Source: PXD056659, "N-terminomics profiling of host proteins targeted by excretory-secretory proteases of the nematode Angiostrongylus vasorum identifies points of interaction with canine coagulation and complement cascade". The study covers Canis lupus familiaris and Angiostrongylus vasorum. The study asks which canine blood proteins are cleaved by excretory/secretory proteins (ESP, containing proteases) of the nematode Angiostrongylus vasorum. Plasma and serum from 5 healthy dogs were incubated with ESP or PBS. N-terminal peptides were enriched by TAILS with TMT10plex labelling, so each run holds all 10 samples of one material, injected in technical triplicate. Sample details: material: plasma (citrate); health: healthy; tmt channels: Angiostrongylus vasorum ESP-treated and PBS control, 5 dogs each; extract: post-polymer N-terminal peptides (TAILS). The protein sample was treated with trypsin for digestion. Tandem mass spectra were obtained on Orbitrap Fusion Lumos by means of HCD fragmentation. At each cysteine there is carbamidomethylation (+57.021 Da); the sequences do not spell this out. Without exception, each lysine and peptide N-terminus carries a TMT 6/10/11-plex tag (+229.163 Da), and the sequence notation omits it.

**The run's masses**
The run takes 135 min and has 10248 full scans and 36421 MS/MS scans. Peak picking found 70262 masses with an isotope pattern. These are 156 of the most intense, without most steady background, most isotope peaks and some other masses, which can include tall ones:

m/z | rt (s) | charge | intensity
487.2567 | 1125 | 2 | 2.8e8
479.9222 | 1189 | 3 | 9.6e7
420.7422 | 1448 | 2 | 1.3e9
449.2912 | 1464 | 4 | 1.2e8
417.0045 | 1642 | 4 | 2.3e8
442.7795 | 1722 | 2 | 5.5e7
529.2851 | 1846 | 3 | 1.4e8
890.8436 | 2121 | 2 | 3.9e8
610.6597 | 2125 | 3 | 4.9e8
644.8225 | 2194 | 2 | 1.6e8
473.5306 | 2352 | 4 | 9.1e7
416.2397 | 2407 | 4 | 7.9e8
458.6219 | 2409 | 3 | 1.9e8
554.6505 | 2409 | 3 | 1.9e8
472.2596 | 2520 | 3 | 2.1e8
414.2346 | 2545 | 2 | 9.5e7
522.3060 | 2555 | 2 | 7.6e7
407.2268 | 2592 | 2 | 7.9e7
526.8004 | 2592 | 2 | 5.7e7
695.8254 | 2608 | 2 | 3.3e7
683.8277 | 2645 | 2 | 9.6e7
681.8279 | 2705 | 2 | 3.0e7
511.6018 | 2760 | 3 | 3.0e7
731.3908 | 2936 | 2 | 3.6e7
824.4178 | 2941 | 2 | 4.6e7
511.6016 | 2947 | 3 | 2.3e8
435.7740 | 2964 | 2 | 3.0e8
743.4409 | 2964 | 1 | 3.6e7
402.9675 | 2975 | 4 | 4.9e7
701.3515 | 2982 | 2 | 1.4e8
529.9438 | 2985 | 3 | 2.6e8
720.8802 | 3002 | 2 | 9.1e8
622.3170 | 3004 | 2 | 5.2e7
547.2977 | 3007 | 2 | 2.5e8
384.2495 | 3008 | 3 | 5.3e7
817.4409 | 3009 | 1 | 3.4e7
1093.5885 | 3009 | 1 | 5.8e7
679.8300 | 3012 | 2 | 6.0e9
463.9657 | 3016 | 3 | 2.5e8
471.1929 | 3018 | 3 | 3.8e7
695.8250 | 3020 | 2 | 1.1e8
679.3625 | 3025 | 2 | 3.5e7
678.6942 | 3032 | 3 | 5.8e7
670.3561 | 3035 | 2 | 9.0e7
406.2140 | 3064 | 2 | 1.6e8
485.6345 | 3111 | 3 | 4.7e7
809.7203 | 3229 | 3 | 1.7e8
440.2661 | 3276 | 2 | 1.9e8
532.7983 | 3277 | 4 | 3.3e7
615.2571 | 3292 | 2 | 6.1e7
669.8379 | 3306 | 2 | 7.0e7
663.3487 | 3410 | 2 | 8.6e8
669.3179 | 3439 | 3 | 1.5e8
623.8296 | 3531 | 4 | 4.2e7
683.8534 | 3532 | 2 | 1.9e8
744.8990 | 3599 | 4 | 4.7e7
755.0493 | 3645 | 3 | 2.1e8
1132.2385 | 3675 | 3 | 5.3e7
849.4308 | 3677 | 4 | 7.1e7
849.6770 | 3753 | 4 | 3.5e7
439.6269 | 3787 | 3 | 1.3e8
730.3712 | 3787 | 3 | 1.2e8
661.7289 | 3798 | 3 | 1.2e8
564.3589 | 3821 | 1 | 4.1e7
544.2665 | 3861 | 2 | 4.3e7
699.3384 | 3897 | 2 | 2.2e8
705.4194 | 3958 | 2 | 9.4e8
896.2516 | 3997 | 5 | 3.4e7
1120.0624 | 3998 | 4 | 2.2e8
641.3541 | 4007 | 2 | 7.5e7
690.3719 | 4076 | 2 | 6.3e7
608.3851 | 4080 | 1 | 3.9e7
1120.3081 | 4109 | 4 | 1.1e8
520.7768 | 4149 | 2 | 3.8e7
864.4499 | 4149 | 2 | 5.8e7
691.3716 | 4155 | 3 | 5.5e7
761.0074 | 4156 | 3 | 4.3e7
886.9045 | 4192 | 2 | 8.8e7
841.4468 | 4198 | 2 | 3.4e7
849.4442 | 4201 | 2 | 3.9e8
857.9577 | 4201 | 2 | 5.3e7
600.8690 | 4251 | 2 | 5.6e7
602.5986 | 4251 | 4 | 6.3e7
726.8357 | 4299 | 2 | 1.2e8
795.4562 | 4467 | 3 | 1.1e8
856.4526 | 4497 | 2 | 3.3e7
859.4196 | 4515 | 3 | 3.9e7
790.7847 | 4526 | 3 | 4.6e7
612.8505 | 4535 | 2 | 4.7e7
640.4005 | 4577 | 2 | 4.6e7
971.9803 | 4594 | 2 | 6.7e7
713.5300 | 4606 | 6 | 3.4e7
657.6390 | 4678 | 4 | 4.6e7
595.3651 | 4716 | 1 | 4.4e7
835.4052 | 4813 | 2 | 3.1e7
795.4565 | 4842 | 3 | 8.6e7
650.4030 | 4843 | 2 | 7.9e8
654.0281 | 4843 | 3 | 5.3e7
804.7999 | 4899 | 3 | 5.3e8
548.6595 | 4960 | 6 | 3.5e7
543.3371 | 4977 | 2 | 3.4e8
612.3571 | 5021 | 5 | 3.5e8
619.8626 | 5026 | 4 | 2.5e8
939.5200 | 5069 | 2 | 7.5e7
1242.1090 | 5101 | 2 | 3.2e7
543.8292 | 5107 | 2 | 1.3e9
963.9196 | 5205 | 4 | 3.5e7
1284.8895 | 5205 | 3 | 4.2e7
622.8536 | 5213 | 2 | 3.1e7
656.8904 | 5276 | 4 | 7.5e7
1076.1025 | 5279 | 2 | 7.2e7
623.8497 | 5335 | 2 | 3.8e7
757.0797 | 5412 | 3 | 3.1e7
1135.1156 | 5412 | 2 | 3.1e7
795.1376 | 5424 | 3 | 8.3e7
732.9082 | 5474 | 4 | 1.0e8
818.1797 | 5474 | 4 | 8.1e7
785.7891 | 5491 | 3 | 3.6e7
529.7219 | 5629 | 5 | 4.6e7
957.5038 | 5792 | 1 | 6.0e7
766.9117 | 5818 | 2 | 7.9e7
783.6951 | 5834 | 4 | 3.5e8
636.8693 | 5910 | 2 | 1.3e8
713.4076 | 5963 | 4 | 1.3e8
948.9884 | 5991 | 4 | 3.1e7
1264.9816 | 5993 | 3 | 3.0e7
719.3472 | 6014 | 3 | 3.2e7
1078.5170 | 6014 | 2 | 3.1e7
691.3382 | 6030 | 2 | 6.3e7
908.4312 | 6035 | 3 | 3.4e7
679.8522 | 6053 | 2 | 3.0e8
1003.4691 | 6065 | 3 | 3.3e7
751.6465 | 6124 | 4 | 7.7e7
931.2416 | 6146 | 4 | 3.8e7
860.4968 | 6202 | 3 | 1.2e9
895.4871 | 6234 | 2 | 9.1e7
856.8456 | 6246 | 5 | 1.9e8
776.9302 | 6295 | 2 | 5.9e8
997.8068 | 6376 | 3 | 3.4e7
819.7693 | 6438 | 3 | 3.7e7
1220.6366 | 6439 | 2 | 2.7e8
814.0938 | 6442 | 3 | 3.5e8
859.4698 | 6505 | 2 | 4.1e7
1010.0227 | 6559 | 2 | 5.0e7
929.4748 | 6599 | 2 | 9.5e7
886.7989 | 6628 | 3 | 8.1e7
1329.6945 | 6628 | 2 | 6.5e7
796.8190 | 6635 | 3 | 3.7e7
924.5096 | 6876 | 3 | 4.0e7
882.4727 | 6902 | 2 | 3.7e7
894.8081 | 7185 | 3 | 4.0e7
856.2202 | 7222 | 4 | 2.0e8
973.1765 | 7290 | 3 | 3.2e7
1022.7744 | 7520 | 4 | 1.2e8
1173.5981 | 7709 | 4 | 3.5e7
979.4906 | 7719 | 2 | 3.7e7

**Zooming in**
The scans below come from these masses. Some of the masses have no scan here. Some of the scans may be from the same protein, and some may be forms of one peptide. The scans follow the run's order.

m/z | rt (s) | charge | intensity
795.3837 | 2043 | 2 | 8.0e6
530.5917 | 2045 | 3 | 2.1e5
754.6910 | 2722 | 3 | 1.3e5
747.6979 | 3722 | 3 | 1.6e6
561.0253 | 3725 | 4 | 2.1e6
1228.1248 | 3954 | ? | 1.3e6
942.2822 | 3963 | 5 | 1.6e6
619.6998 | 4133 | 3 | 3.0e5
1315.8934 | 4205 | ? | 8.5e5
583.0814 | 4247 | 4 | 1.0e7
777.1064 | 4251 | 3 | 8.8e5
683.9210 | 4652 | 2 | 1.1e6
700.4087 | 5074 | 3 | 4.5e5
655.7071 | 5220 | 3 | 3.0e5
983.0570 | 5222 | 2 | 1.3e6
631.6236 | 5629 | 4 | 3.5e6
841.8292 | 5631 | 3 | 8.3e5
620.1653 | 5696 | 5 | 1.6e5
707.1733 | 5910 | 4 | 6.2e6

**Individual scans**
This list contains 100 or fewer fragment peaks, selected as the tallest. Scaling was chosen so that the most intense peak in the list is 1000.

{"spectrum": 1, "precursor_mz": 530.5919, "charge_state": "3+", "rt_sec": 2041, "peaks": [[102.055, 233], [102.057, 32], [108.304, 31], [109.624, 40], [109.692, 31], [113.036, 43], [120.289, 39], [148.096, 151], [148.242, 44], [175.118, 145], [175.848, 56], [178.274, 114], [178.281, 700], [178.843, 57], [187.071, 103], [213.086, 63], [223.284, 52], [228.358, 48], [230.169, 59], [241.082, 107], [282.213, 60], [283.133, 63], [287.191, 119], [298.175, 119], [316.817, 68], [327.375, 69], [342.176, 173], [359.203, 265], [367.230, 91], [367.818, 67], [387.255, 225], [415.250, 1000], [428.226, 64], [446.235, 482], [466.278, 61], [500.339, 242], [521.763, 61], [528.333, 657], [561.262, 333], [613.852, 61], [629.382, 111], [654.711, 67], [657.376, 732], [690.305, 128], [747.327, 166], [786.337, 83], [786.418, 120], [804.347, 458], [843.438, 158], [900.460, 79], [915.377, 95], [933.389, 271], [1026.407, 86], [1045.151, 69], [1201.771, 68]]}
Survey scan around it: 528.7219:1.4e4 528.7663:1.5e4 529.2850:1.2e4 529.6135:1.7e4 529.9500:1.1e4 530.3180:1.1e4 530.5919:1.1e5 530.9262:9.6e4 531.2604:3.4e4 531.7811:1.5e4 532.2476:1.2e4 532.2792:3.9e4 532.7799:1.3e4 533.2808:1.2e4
Peptide call: GQLEEGGEDSPSR (0.99)
Annotation: b2 415.250, b4 657.376, b3 528.333, y4 446.235, y8 804.347, y5 561.262, y9 933.389, y3 359.203, a3 500.339, imm E 102.055, a2 387.255, y3-NH3 342.176, y7 747.327, b6 843.438, y1 175.118, y6 690.305, b5 786.418, b1 287.191, a4 629.382, internal EG 187.071, y9-H2O 915.377, y8-H2O 786.337, b7 900.460, y4-H2O 428.226, intact tag 230.169

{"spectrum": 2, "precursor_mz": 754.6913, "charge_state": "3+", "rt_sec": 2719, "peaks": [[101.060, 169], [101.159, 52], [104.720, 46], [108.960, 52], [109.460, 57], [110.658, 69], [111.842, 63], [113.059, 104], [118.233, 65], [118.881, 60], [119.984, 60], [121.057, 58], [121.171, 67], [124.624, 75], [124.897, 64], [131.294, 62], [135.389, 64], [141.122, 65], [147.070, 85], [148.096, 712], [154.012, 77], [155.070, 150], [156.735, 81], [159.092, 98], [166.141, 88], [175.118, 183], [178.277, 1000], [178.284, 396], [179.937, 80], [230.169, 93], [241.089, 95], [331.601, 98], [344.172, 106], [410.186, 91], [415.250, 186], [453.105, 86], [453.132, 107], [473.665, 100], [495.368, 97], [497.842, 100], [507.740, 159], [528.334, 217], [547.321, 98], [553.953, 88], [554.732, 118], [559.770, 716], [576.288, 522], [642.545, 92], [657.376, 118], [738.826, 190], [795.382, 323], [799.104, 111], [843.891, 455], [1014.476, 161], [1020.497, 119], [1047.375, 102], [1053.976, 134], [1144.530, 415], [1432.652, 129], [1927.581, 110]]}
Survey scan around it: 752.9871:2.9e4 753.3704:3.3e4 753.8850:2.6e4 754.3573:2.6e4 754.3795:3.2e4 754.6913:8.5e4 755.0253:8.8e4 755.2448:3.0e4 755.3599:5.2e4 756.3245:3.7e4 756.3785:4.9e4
Relative to scan 1, the neutral mass is about 672.30 Da heavier. Recurring here: that scan's b2, b3, b4 and y1.
Peptide call: GQLEEGGEDSPSRDSQWR (0.90)
Annotation: y9²⁺ 559.770, y4 576.288, b14²⁺ 843.891, b9 1144.530, b3 528.334, y13²⁺ 738.826, b2 415.250, y1 175.118, y8-NH3 1014.476, y8-NH3²⁺ 507.740, b4 657.376, y2-NH3 344.172, imm W 159.092, intact tag 230.169

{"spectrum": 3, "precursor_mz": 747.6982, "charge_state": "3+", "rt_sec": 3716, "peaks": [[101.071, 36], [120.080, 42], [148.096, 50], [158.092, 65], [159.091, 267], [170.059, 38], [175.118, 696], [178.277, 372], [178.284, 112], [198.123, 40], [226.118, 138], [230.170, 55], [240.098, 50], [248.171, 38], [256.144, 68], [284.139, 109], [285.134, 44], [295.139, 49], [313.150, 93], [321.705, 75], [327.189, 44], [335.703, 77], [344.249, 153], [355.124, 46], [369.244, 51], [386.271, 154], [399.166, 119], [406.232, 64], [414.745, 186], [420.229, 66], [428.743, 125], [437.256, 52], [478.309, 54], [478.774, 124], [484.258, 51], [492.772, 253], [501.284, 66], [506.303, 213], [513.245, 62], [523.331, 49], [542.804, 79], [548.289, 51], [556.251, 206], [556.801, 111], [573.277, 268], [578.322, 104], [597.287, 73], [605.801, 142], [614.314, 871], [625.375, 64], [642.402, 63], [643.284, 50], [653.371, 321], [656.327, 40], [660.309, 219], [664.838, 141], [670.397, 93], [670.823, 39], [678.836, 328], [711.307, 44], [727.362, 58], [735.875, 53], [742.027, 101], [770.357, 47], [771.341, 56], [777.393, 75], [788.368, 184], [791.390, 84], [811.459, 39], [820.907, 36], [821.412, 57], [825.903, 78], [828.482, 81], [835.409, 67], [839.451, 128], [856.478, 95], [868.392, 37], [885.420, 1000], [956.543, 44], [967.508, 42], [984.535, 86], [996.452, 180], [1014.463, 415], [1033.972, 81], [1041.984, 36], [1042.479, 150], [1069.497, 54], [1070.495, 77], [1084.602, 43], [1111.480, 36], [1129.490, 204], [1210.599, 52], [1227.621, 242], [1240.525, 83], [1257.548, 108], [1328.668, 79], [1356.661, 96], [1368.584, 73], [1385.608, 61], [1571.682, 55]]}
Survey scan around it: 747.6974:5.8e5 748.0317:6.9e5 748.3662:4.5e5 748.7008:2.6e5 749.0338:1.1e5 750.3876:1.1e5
Peptide call: RHFWQQDEPQSPWDR (0.99)
Annotation: y7 885.420, b7²⁺ 614.314, y1 175.118, y8 1014.463, b8²⁺ 678.836, b3-NH3 653.371, y4 573.277, imm W 159.091, b5²⁺ 492.772, b7 1227.621, y5 660.309, b2-NH3 506.303, y4-NH3 556.251, y9 1129.490, y6 788.368, y8-H2O 996.452, b1 386.271, b7-NH3²⁺ 605.801, internal PQ 226.118, b4-NH3 839.451, b4²⁺ 428.743, internal PWD 399.166, b6²⁺ 556.801, internal PW 284.139, y10 1257.548, precursor-NH3³⁺ 742.027, b8 1356.661, b4 856.478, b3 670.397, internal PQS 313.150, b5 984.535, b10²⁺ 791.390, y10-NH3 1240.525, a4 828.482, a8 1328.668, b11-H2O²⁺ 825.903, b3²⁺ 335.703, y11-NH3 1368.584, internal PW-CO 256.144, b4-NH3²⁺ 420.229, y1-NH3 158.092, a3 642.402, y11 1385.608, b9²⁺ 727.362, y6-NH3 771.341, intact tag 230.170, y12 1571.682, b7-NH3 1210.599, b5-NH3²⁺ 484.258, b6-NH3²⁺ 548.289, y5-NH3 643.284, b2 523.331, internal PQS-H2O 295.139, y6-H2O 770.357, a5 956.543, internal PQSPWD 711.307, internal HF 285.134, b3-NH3²⁺ 327.189, imm F 120.080, b5-NH3 967.508, internal PQ-CO 198.123, y7-NH3 868.392, imm Q 101.071, y9-H2O 1111.480

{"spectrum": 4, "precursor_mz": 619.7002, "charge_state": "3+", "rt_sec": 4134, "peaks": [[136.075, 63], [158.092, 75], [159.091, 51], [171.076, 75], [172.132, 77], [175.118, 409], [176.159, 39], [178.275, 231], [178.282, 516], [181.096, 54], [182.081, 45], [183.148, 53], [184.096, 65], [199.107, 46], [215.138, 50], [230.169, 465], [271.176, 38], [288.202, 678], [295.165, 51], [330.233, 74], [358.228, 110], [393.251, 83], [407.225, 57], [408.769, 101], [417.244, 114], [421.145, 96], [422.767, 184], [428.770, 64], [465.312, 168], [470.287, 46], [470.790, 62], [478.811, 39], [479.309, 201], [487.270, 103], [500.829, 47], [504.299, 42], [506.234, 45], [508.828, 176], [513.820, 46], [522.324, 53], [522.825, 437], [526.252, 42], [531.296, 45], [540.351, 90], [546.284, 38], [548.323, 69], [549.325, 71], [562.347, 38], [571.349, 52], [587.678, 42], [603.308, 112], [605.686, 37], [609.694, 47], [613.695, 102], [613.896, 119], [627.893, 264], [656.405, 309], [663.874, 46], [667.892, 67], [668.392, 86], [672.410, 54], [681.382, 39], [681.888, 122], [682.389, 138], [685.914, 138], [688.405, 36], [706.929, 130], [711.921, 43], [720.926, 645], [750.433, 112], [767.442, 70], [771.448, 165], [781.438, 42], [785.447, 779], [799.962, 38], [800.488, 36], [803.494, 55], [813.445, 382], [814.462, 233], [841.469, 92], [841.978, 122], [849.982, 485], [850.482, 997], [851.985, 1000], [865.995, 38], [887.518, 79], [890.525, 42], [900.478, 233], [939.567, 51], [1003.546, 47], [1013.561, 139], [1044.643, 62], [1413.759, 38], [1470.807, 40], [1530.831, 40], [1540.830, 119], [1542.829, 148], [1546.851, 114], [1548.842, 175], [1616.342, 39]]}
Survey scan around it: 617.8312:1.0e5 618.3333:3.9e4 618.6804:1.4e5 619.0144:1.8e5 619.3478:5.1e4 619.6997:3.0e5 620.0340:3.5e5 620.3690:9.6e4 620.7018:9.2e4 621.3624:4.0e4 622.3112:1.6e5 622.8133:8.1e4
Peptide call: QEKLSPLGEELR (0.99)
Annotation: b10²⁺ 785.447, y2 288.202, b9²⁺ 720.926, intact tag 230.169, b5²⁺ 522.825, y1 175.118, y7 813.445, b8²⁺ 656.405, b7²⁺ 627.893, y8 900.478, b4²⁺ 479.309, b3²⁺ 422.767, y9 1013.561, y10²⁺ 685.914, y3 417.244, y5 603.308, y11²⁺ 750.433, b1 358.228, b2 487.270, precursor-H2O³⁺ 613.695, y1-NH3 158.092, a1 330.233, b5 1044.643, y7²⁺ 407.225, b6²⁺ 571.349, b5-H2O²⁺ 513.820, b9-H2O²⁺ 711.921, internal PLGEE 526.252, b6-H2O²⁺ 562.347, y2-NH3 271.176, y4 546.284

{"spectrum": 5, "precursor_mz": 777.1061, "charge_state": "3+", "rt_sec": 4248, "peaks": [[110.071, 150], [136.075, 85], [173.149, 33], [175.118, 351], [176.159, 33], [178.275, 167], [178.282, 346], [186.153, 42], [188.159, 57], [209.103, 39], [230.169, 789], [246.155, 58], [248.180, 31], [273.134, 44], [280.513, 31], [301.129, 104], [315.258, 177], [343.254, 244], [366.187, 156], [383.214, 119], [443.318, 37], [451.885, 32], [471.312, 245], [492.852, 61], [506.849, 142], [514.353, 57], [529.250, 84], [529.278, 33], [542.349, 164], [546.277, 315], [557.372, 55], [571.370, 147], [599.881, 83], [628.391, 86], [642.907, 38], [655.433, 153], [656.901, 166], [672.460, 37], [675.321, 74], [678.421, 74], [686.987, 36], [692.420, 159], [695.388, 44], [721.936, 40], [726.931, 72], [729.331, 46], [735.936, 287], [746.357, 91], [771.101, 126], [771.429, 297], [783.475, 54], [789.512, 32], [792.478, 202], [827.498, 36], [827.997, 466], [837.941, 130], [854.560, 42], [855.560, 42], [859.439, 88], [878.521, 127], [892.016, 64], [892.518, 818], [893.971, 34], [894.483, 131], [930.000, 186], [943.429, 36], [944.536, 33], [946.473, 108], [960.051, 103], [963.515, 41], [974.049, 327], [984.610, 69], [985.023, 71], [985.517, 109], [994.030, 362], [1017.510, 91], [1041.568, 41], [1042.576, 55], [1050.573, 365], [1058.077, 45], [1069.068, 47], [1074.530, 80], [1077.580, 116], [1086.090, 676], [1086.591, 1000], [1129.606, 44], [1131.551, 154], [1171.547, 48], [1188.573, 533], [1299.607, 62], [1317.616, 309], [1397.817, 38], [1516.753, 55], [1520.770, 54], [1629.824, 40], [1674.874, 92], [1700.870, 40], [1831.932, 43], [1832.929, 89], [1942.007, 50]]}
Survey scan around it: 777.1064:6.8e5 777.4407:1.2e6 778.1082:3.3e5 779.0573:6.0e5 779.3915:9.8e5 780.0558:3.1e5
Peptide call: LQALKEGGGASLAEYHAR (0.99)
Annotation: b14²⁺ 892.518, intact tag 230.169, y12 1188.573, b13²⁺ 827.997, y17²⁺ 994.030, y1 175.118, b15²⁺ 974.049, y4 546.277, y13 1317.616, precursor-NH3³⁺ 771.429, b11²⁺ 735.936, b2 471.312, b1 343.254, b12²⁺ 792.478, y16²⁺ 930.000, a1 315.258, b9²⁺ 656.901, b3 542.349, b10²⁺ 692.420, y3-NH3 366.187, y11 1131.551, b4 655.433, imm H 110.071, b6²⁺ 571.370, b5²⁺ 506.849, y15²⁺ 894.483, y14²⁺ 837.941, precursor-H2O³⁺ 771.101, y3 383.214, y17-NH3²⁺ 985.517, y8 946.473, internal YH 301.129, y14 1674.874, y9 1017.510, y6 746.357, y7 859.439, b8²⁺ 628.391, imm Y 136.075, y4-NH3 529.250, b7²⁺ 599.881, y10 1074.530, y5 675.321, b11-H2O²⁺ 726.931, y17-H2O²⁺ 985.023, y13-H2O 1299.607, y2 246.155, a3 514.353, b16²⁺ 1042.576, b12-H2O²⁺ 783.475, y12-NH3 1171.547, y6-NH3 729.331, internal YH-CO 273.134, internal HA 209.103, a2 443.318

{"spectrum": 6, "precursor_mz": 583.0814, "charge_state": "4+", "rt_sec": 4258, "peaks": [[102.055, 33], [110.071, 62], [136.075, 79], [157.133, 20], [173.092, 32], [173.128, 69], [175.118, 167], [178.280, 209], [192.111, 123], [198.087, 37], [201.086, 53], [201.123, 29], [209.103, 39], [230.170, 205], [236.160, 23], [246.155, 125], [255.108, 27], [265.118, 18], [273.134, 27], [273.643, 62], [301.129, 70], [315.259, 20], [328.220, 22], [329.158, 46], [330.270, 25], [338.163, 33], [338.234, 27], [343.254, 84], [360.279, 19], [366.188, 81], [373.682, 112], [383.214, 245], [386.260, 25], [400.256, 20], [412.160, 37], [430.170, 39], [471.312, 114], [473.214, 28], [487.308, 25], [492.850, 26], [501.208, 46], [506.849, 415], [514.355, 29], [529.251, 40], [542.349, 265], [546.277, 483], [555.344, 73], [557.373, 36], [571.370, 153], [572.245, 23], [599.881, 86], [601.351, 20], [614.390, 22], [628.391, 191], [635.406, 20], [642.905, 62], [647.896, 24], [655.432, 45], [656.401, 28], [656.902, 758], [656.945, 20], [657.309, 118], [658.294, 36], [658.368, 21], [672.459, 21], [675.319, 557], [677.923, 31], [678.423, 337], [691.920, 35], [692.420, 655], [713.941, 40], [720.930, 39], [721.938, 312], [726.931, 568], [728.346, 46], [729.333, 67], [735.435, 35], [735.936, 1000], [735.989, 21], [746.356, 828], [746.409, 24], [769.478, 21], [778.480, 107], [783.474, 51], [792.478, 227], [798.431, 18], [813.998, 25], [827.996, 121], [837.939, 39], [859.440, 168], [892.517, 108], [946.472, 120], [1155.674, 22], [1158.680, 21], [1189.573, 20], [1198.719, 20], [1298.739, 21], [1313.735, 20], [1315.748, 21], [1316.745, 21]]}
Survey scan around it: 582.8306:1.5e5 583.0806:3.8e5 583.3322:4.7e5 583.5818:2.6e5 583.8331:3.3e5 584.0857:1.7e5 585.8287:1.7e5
The same neutral mass as scan 5, at another charge and at about the same time. Shared peaks include scan 5's y2, y3, y4, y5, y6, y7, y8 and y14²⁺.
Peptide call: LQALKEGGGASLAEYHAR (0.99)
Annotation: b11²⁺ 735.936, y6 746.356, b9²⁺ 656.902, b10²⁺ 692.420, b11-H2O²⁺ 726.931, y5 675.319, y4 546.277, b5²⁺ 506.849, b3 542.349, y3 383.214, b12²⁺ 792.478, intact tag 230.170, b8²⁺ 628.391, y7 859.440, y1 175.118, b6²⁺ 571.370, y2 246.155, y3²⁺ 192.111, b13²⁺ 827.996, y8 946.472, y5-H2O 657.309, b2 471.312, y6²⁺ 373.682, b14²⁺ 892.517, b7²⁺ 599.881, b1 343.254, y3-NH3 366.188, imm Y 136.075, internal YH 301.129, internal SL-CO 173.128, y6-NH3 729.333, imm H 110.071, y4²⁺ 273.643, internal AE 201.086, b12-H2O²⁺ 783.474, y6-H2O 728.346, y5-H2O²⁺ 329.158, internal AEYH 501.208, b4 655.432, y4-NH3 529.251, internal EYH 430.170, internal HA 209.103, y14²⁺ 837.939, internal EYH-H2O 412.160, y5-NH3 658.294, imm E 102.055, y5²⁺ 338.163, internal AE-CO 173.092, a3 514.355, internal SL 201.123, internal YH-CO 273.134, internal KE 487.308, b9-H2O²⁺ 647.896, internal KEGG 601.351, a1 315.259

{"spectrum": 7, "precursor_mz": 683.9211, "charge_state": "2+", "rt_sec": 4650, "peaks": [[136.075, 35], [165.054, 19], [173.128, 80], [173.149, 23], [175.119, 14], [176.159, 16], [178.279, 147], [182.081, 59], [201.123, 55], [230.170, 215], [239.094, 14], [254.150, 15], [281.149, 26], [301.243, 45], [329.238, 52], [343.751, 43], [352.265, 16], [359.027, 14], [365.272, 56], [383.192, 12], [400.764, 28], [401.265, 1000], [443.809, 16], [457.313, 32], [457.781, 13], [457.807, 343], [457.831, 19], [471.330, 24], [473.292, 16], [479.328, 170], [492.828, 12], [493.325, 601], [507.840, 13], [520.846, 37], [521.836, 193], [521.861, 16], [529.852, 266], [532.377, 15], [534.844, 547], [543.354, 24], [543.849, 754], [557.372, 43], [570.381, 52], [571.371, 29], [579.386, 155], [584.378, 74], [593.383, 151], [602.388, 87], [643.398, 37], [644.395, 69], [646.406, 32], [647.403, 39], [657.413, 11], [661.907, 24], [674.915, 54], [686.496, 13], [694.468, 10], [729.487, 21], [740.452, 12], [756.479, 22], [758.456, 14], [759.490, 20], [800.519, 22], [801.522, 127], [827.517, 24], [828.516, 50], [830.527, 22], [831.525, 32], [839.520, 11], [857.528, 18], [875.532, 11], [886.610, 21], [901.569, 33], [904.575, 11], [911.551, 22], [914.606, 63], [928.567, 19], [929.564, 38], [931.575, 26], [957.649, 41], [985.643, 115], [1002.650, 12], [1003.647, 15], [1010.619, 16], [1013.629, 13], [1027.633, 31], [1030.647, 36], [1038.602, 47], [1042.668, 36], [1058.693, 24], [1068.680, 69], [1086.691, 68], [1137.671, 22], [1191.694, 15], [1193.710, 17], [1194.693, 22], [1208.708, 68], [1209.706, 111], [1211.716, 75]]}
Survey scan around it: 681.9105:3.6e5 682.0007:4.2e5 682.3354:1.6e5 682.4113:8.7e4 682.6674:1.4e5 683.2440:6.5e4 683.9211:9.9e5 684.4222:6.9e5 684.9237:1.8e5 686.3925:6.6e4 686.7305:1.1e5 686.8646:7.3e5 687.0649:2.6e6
Peptide call: VKDLATVY (0.99)
Annotation: b6²⁺ 543.849, b5²⁺ 493.325, b6-H2O²⁺ 534.844, b4²⁺ 457.807, intact tag 230.170, b7²⁺ 593.383, b3 801.522, b5 985.643, internal TV-CO 173.128, b7-H2O²⁺ 584.378, b6-H2O 1068.680, b6 1086.691, b4 914.606, y1 182.081, internal TV 201.123, precursor-H2O²⁺ 674.915, b1 329.238, y7 1038.602, a1 301.243, a5 957.649, imm Y 136.075, y2 281.149, a6 1058.693, a4 886.610, internal KD 473.292, b2 686.496, internal KDLA 657.413

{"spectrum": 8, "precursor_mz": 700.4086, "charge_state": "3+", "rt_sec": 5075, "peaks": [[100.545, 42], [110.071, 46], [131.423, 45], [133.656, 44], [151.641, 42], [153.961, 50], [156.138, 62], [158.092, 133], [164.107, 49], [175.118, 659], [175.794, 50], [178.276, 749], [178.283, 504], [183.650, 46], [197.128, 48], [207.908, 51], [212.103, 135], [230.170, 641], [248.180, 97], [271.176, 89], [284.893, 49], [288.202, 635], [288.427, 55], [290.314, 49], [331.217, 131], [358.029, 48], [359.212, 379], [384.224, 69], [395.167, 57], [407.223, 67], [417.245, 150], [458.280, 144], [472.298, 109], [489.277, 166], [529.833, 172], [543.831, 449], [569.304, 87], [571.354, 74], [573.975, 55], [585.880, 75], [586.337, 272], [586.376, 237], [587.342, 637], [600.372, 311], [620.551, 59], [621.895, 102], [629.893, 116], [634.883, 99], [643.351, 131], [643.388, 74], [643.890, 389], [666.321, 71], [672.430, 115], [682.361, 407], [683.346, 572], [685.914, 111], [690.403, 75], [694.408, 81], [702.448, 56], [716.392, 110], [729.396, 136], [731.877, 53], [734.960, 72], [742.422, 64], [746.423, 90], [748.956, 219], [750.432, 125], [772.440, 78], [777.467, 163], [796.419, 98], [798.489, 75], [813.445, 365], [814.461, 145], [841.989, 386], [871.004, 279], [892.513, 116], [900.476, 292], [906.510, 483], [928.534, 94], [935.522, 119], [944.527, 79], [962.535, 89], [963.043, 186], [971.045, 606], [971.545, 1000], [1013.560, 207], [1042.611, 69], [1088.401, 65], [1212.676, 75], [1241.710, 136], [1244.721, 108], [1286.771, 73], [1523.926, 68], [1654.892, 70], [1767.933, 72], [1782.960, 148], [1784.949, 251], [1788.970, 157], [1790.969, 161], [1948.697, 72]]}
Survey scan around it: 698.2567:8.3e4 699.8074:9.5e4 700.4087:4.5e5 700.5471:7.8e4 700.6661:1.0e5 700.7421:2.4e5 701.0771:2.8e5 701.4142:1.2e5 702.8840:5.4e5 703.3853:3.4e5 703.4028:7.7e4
Compared with scan 4, the neutral mass is about 242.13 Da heavier. Shared peaks include scan 4's y2, y3, y7, y7²⁺, y8, y9, y10²⁺ and y11²⁺. Shifted by that mass, divided by the ion's charge: that scan's b2 to 729.396 (b4 here), b3²⁺ to 543.831 (b5²⁺ here), b4²⁺ to 600.372 (b6²⁺ here), b5 to 1286.771 (b7 here), b5²⁺ to 643.890 (b7²⁺ here).
Peptide call: ELQEKLSPLGEELR (0.99)
Annotation: y1 175.118, intact tag 230.170, y2 288.202, b12²⁺ 906.510, b5²⁺ 543.831, b7²⁺ 643.890, b11²⁺ 841.989, b1 359.212, y7 813.445, b6²⁺ 600.372, y8 900.476, y13²⁺ 871.004, b9²⁺ 748.956, y9 1013.560, b13²⁺ 963.043, b10²⁺ 777.467, y3 417.245, y12²⁺ 814.461, b4 729.396, y1-NH3 158.092, a1 331.217, y11²⁺ 750.432, y10²⁺ 685.914, y6 716.392, b2 472.298, b7-H2O²⁺ 634.883, y7-NH3 796.419, y2-NH3 271.176, precursor-H2O³⁺ 694.408, b7 1286.771, y7²⁺ 407.223

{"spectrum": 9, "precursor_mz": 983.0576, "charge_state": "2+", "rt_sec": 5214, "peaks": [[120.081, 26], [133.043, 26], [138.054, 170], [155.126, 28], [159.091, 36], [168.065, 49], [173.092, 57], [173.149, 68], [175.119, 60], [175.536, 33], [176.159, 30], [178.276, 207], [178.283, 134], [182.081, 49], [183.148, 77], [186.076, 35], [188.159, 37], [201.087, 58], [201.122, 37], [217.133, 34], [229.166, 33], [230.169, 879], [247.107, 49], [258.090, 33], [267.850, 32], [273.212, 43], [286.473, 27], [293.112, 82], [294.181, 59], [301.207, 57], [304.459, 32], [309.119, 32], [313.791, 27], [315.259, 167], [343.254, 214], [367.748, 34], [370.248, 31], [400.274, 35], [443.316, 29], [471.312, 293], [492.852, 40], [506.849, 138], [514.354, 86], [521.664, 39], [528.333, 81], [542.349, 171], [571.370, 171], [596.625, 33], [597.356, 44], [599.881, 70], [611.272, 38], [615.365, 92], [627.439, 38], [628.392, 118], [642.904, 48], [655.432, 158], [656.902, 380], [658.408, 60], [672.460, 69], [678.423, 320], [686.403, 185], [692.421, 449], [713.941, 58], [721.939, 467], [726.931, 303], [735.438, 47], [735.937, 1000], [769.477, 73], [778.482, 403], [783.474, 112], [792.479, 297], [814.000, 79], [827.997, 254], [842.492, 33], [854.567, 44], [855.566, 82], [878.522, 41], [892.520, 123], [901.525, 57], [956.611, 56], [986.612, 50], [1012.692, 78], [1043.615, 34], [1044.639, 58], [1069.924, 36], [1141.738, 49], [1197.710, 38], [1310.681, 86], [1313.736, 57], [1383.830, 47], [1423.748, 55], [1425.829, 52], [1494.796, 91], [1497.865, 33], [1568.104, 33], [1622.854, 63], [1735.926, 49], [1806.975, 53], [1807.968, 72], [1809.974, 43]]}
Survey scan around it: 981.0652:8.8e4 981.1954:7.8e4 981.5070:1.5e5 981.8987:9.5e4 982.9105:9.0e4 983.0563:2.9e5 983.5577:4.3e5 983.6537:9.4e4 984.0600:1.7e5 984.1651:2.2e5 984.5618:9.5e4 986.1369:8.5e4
Against scan 5, the neutral mass is about 364.20 Da lighter. Recurring here: scan 5's b7²⁺, b8²⁺, b9²⁺, b10²⁺, b11²⁺, b12²⁺, b13²⁺ and b14²⁺. Moved by the same mass: scan 5's y4 to 182.081 (y1 here), y14 to 1310.681 (y11 here).
Peptide call: LQALKEGGGASLAEY (0.99)
Annotation: b11²⁺ 735.937, intact tag 230.169, b10²⁺ 692.421, b9²⁺ 656.902, b11-H2O²⁺ 726.931, b12²⁺ 792.479, b2 471.312, b13²⁺ 827.997, b1 343.254, b3 542.349, a1 315.259, b4 655.432, b14²⁺ 892.520, b8²⁺ 628.392, b12-H2O²⁺ 783.474, y13 1494.796, a3 514.354, y11 1310.681, y2-H2O 293.112, b5 1012.692, b7²⁺ 599.881, y14 1622.854, internal AE 201.087, internal AE-CO 173.092, y12 1423.748, b6 1141.738, y1 182.081, b10 1383.830, a4 627.439, internal SL 201.122, a2 443.316

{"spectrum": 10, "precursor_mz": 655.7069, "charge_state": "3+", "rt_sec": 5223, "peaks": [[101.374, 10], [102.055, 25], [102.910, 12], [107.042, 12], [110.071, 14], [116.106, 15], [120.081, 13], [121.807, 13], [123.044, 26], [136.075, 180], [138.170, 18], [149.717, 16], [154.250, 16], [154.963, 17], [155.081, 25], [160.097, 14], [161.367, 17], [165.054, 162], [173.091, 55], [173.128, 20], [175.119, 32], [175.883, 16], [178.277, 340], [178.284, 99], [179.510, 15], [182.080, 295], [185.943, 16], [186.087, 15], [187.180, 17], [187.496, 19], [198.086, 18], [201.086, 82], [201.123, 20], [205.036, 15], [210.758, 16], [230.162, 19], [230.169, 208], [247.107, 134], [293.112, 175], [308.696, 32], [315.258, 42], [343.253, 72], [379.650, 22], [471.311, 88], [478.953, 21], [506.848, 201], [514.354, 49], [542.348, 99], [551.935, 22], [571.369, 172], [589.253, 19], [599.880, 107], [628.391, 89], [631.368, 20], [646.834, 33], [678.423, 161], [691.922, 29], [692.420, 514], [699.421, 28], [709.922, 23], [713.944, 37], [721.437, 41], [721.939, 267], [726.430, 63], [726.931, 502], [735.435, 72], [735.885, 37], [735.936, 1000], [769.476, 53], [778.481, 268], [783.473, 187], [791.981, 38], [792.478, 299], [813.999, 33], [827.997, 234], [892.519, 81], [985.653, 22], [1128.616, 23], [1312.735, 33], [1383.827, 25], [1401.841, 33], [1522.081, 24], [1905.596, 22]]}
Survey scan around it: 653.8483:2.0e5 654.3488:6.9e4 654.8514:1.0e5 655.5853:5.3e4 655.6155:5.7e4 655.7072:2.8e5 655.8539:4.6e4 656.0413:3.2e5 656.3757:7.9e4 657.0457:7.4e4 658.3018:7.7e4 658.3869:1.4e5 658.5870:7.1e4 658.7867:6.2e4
Same neutral mass as scan 9, in a different charge state and at about the same time. Shared peaks include that scan's b8²⁺, b10, b10²⁺, b11²⁺, b12²⁺, b13²⁺, b14²⁺ and y1.
Peptide call: LQALKEGGGASLAEY (0.99)
Annotation: b11²⁺ 735.936, b10²⁺ 692.420, b11-H2O²⁺ 726.931, b12²⁺ 792.478, y1 182.080, b13²⁺ 827.997, intact tag 230.169, b5²⁺ 506.848, b12-H2O²⁺ 783.473, imm Y 136.075, y2-H2O 293.112, b6²⁺ 571.369, b7²⁺ 599.880, b3 542.348, b8²⁺ 628.391, b2 471.311, internal AE 201.086, b14²⁺ 892.519, b1 343.253, internal AE-CO 173.091, a3 514.354, a1 315.258, y11-H2O²⁺ 646.834, b10 1383.827, imm E 102.055, internal SL-CO 173.128, internal SL 201.123, internal GGA 186.087

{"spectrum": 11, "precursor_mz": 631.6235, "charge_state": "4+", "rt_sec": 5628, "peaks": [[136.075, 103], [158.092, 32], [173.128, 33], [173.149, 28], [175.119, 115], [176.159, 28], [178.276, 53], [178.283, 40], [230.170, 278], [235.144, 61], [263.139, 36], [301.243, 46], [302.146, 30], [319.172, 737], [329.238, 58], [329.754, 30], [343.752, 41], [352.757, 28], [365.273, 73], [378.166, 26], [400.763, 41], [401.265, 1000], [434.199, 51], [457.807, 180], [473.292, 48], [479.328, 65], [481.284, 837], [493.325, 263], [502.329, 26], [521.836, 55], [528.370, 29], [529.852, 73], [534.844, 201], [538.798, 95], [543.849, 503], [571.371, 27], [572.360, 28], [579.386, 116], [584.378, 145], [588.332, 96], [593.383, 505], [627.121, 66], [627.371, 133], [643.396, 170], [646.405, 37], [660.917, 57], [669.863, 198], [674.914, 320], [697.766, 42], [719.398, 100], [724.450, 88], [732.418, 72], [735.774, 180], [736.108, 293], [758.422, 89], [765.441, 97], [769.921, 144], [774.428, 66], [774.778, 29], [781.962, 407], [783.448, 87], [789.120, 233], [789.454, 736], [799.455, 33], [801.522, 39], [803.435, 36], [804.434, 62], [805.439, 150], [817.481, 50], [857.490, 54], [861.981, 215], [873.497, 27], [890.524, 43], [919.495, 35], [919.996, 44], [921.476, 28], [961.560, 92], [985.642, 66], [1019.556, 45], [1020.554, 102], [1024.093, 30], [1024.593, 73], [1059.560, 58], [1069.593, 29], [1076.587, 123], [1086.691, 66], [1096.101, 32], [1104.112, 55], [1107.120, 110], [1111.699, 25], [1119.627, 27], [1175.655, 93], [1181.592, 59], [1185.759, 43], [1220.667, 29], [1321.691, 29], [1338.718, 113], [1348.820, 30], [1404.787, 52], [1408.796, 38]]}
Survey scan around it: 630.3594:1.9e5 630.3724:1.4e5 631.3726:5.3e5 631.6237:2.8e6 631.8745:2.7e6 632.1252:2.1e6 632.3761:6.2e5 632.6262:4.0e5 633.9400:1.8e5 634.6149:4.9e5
Compared with scan 7, this peptide measures about 1156.64 Da heavier. Recurring here: that scan's b1, b3, b4²⁺, b5, b5²⁺, b6, b6²⁺ and b7²⁺. Shifted by that mass: scan 7's y1 to 1338.718 (y10 here).
Peptide call: VKDLATVYVDAVKDSGR (0.99)
Annotation: b3²⁺ 401.265, y7²⁺ 481.284, y3 319.172, b7²⁺ 593.383, b6²⁺ 543.849, b10²⁺ 781.962, b8²⁺ 674.914, b14³⁺ isotope 736.108, intact tag 230.170, b5²⁺ 493.325, y14²⁺ 861.981, b6-H2O²⁺ 534.844, y10²⁺ 669.863, b4²⁺ 457.807, b14³⁺ 735.774, internal DAVK 643.396, y13²⁺ 805.439, b7-H2O²⁺ 584.378, y12²⁺ 769.921, precursor-NH3⁴⁺ 627.371, y8 1076.587, y1 175.119, y10 1338.718, imm Y 136.075, y11²⁺ 719.398, y9²⁺ 588.332, y8²⁺ 538.798, y9 1175.655, y7 961.560, b9²⁺ 724.450, y16³⁺ 732.418, precursor-H2O⁴⁺ 627.121, y5-NH3 774.428, b5 985.642, b6 1086.691, internal VY-CO 235.144, y8-NH3 1059.560, b1 329.238, y4 434.199, b11²⁺ 817.481, internal KD 473.292, a1 301.243, y15²⁺ isotope 919.996, b7 1185.759, y6 890.524, b2²⁺ 343.752, b3 801.522, internal VY 263.139, y15²⁺ 919.495, y1-NH3 158.092, b8 1348.820, y3-NH3 302.146, y10-NH3 1321.691, internal AVK 528.370, internal VKD 572.360, y6-NH3 873.497, internal YVD 378.166

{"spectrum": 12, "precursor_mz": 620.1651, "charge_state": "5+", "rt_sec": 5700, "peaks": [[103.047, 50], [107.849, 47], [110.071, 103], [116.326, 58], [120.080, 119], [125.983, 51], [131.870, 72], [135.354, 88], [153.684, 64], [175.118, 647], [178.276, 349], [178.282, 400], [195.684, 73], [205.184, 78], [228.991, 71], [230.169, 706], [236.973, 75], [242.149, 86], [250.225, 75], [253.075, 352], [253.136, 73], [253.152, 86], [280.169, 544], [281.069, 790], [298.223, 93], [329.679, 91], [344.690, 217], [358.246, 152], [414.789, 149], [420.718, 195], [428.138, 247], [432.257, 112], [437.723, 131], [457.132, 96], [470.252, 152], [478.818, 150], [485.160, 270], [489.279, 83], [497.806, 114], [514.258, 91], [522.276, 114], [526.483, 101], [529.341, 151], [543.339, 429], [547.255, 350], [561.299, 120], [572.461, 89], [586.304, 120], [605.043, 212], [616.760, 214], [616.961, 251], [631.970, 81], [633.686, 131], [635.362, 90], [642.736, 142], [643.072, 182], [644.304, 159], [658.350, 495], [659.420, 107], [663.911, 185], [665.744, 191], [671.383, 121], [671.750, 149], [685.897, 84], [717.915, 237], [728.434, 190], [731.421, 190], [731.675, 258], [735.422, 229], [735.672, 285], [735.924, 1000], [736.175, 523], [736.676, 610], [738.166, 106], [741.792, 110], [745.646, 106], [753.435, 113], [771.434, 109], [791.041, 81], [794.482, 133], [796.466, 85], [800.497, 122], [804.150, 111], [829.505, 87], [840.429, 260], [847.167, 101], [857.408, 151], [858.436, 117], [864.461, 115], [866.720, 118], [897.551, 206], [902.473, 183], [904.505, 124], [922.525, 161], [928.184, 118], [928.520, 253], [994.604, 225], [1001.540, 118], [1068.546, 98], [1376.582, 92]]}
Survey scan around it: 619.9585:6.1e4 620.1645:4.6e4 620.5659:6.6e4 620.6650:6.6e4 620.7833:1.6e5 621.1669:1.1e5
Peptide call: QKLQELQEKLSPLGEELRDR (0.99)
Annotation: intact tag 230.169, y1 175.118, y4²⁺ 280.169, b5²⁺ 543.339, precursor-NH3⁵⁺ isotope 616.961, y5²⁺ 344.690, precursor-NH3⁵⁺ 616.760, b9³⁺ 605.043, b8²⁺ 728.434, b7²⁺ 663.911, b10³⁺ isotope 643.072, b2²⁺ 358.246, y7-NH3 857.408, b4²⁺ 478.818, b11³⁺ 671.750, b3²⁺ 414.789, b10³⁺ 642.736, y14³⁺ 633.686, y7²⁺ 437.723, y15³⁺ 671.383, y10²⁺ 586.304, b13³⁺ 741.792, internal ELRD 514.258

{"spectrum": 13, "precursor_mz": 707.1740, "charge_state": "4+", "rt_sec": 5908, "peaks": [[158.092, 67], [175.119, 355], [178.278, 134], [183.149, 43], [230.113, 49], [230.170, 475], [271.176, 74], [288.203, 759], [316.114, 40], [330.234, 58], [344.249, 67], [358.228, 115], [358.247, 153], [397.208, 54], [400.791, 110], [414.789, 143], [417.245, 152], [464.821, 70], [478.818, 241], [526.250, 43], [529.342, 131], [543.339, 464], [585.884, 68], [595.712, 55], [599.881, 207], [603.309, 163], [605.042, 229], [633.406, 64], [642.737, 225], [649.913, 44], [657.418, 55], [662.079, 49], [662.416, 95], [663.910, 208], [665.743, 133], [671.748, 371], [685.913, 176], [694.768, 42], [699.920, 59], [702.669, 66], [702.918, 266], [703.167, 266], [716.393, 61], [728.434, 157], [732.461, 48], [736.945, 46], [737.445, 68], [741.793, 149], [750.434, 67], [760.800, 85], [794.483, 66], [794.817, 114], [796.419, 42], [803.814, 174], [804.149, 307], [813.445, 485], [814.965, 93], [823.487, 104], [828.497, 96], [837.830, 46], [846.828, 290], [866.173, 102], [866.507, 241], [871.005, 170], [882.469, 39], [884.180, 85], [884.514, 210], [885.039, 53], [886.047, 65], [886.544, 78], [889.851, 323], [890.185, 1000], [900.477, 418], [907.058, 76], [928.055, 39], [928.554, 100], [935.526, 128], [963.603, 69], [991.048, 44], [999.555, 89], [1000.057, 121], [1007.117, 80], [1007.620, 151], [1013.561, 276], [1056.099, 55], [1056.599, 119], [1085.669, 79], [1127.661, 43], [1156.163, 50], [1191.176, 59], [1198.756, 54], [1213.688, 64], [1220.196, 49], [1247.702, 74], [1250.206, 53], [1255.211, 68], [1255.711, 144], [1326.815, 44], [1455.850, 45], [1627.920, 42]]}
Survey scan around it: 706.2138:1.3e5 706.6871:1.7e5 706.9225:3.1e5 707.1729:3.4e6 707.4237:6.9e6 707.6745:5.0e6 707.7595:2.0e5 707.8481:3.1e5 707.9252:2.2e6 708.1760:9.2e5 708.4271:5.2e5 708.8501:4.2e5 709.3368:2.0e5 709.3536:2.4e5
Compared with scan 12, this peptide measures about 271.12 Da lighter. Shared peaks include that scan's b5²⁺, b7²⁺, b8²⁺, b9³⁺, b10³⁺, b11³⁺, b13³⁺ and y1.
Peptide call: QKLQELQEKLSPLGEELR (0.99)
Annotation: y2 288.203, y7 813.445, intact tag 230.170, b5²⁺ 543.339, y8 900.477, b11³⁺ 671.748, y1 175.119, b15³⁺ isotope 804.149, b16³⁺ 846.828, y9 1013.561, precursor-NH3⁴⁺ 702.918, precursor-NH3⁴⁺ isotope 703.167, b4²⁺ 478.818, b9³⁺ 605.042, b10³⁺ 642.737, b7²⁺ 663.910, b6²⁺ 599.881, y10²⁺ 685.913, b15³⁺ 803.814, y13²⁺ 871.005, y5 603.309, b8²⁺ 728.434, b2²⁺ 358.247, y3 417.245, b11²⁺ isotope 1007.620, b13³⁺ 741.793, b3²⁺ 414.789, y14²⁺ 935.526, y15²⁺ isotope 1000.057, y16²⁺ isotope 1056.599, b1 358.228, y17³⁺ 823.487, y15²⁺ 999.555, b14³⁺ 760.800, b11²⁺ 1007.117, b5 1085.669, b9²⁺ 907.058, y2-NH3 271.176, b10²⁺ 963.603, y1-NH3 158.092, y11²⁺ 750.434, precursor-H2O⁴⁺ 702.669, y6 716.393, a1 330.234, y16²⁺ 1056.099, b6 1198.756, internal PLGE 397.208, b8 1455.850, y15-NH3²⁺ 991.048, b7 1326.815, internal PLGEE 526.250, y7-NH3 796.419, y12 1627.920, internal GEE 316.114, y8-H2O 882.469

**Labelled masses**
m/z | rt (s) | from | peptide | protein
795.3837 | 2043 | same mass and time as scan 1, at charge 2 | GQLEEGGEDSPSR | SERPIND1
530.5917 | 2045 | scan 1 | GQLEEGGEDSPSR | SERPIND1
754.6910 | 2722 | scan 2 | GQLEEGGEDSPSRDSQWR | SERPIND1
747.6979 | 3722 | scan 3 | RHFWQQDEPQSPWDR | APOA1
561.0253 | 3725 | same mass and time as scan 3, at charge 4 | RHFWQQDEPQSPWDR | APOA1
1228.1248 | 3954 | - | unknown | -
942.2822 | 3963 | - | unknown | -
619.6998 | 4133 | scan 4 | QEKLSPLGEELR | a variant or close relative of APOA1
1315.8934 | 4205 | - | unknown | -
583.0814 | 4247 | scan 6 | LQALKEGGGASLAEYHAR | a variant or close relative of APOA1
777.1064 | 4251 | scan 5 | LQALKEGGGASLAEYHAR | a variant or close relative of APOA1
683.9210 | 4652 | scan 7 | VKDLATVY | APOA1
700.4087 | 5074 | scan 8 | ELQEKLSPLGEELR | a variant or close relative of APOA1
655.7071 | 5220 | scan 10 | LQALKEGGGASLAEY | a variant or close relative of APOA1
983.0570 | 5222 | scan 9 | LQALKEGGGASLAEY | a variant or close relative of APOA1
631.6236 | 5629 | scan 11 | VKDLATVYVDAVKDSGR | APOA1
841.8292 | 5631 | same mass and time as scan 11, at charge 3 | VKDLATVYVDAVKDSGR | APOA1
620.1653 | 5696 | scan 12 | QKLQELQEKLSPLGEELRDR | a variant or close relative of APOA1
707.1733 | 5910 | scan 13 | QKLQELQEKLSPLGEELR | a variant or close relative of APOA1

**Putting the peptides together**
- Scans 1 and 2: 2 peptides of Serpin family D member 1 (SERPIND1, A0A8I3PPY1, Canis lupus). These scans cover residues 75-92 of its 546 residues.
- Scans 3, 4, 5, 6, 7, 8, 9, 10, 11, 12 and 13: 9 peptides of Apolipoprotein A-I (APOA1, P02648, Canis lupus) or of its close relatives.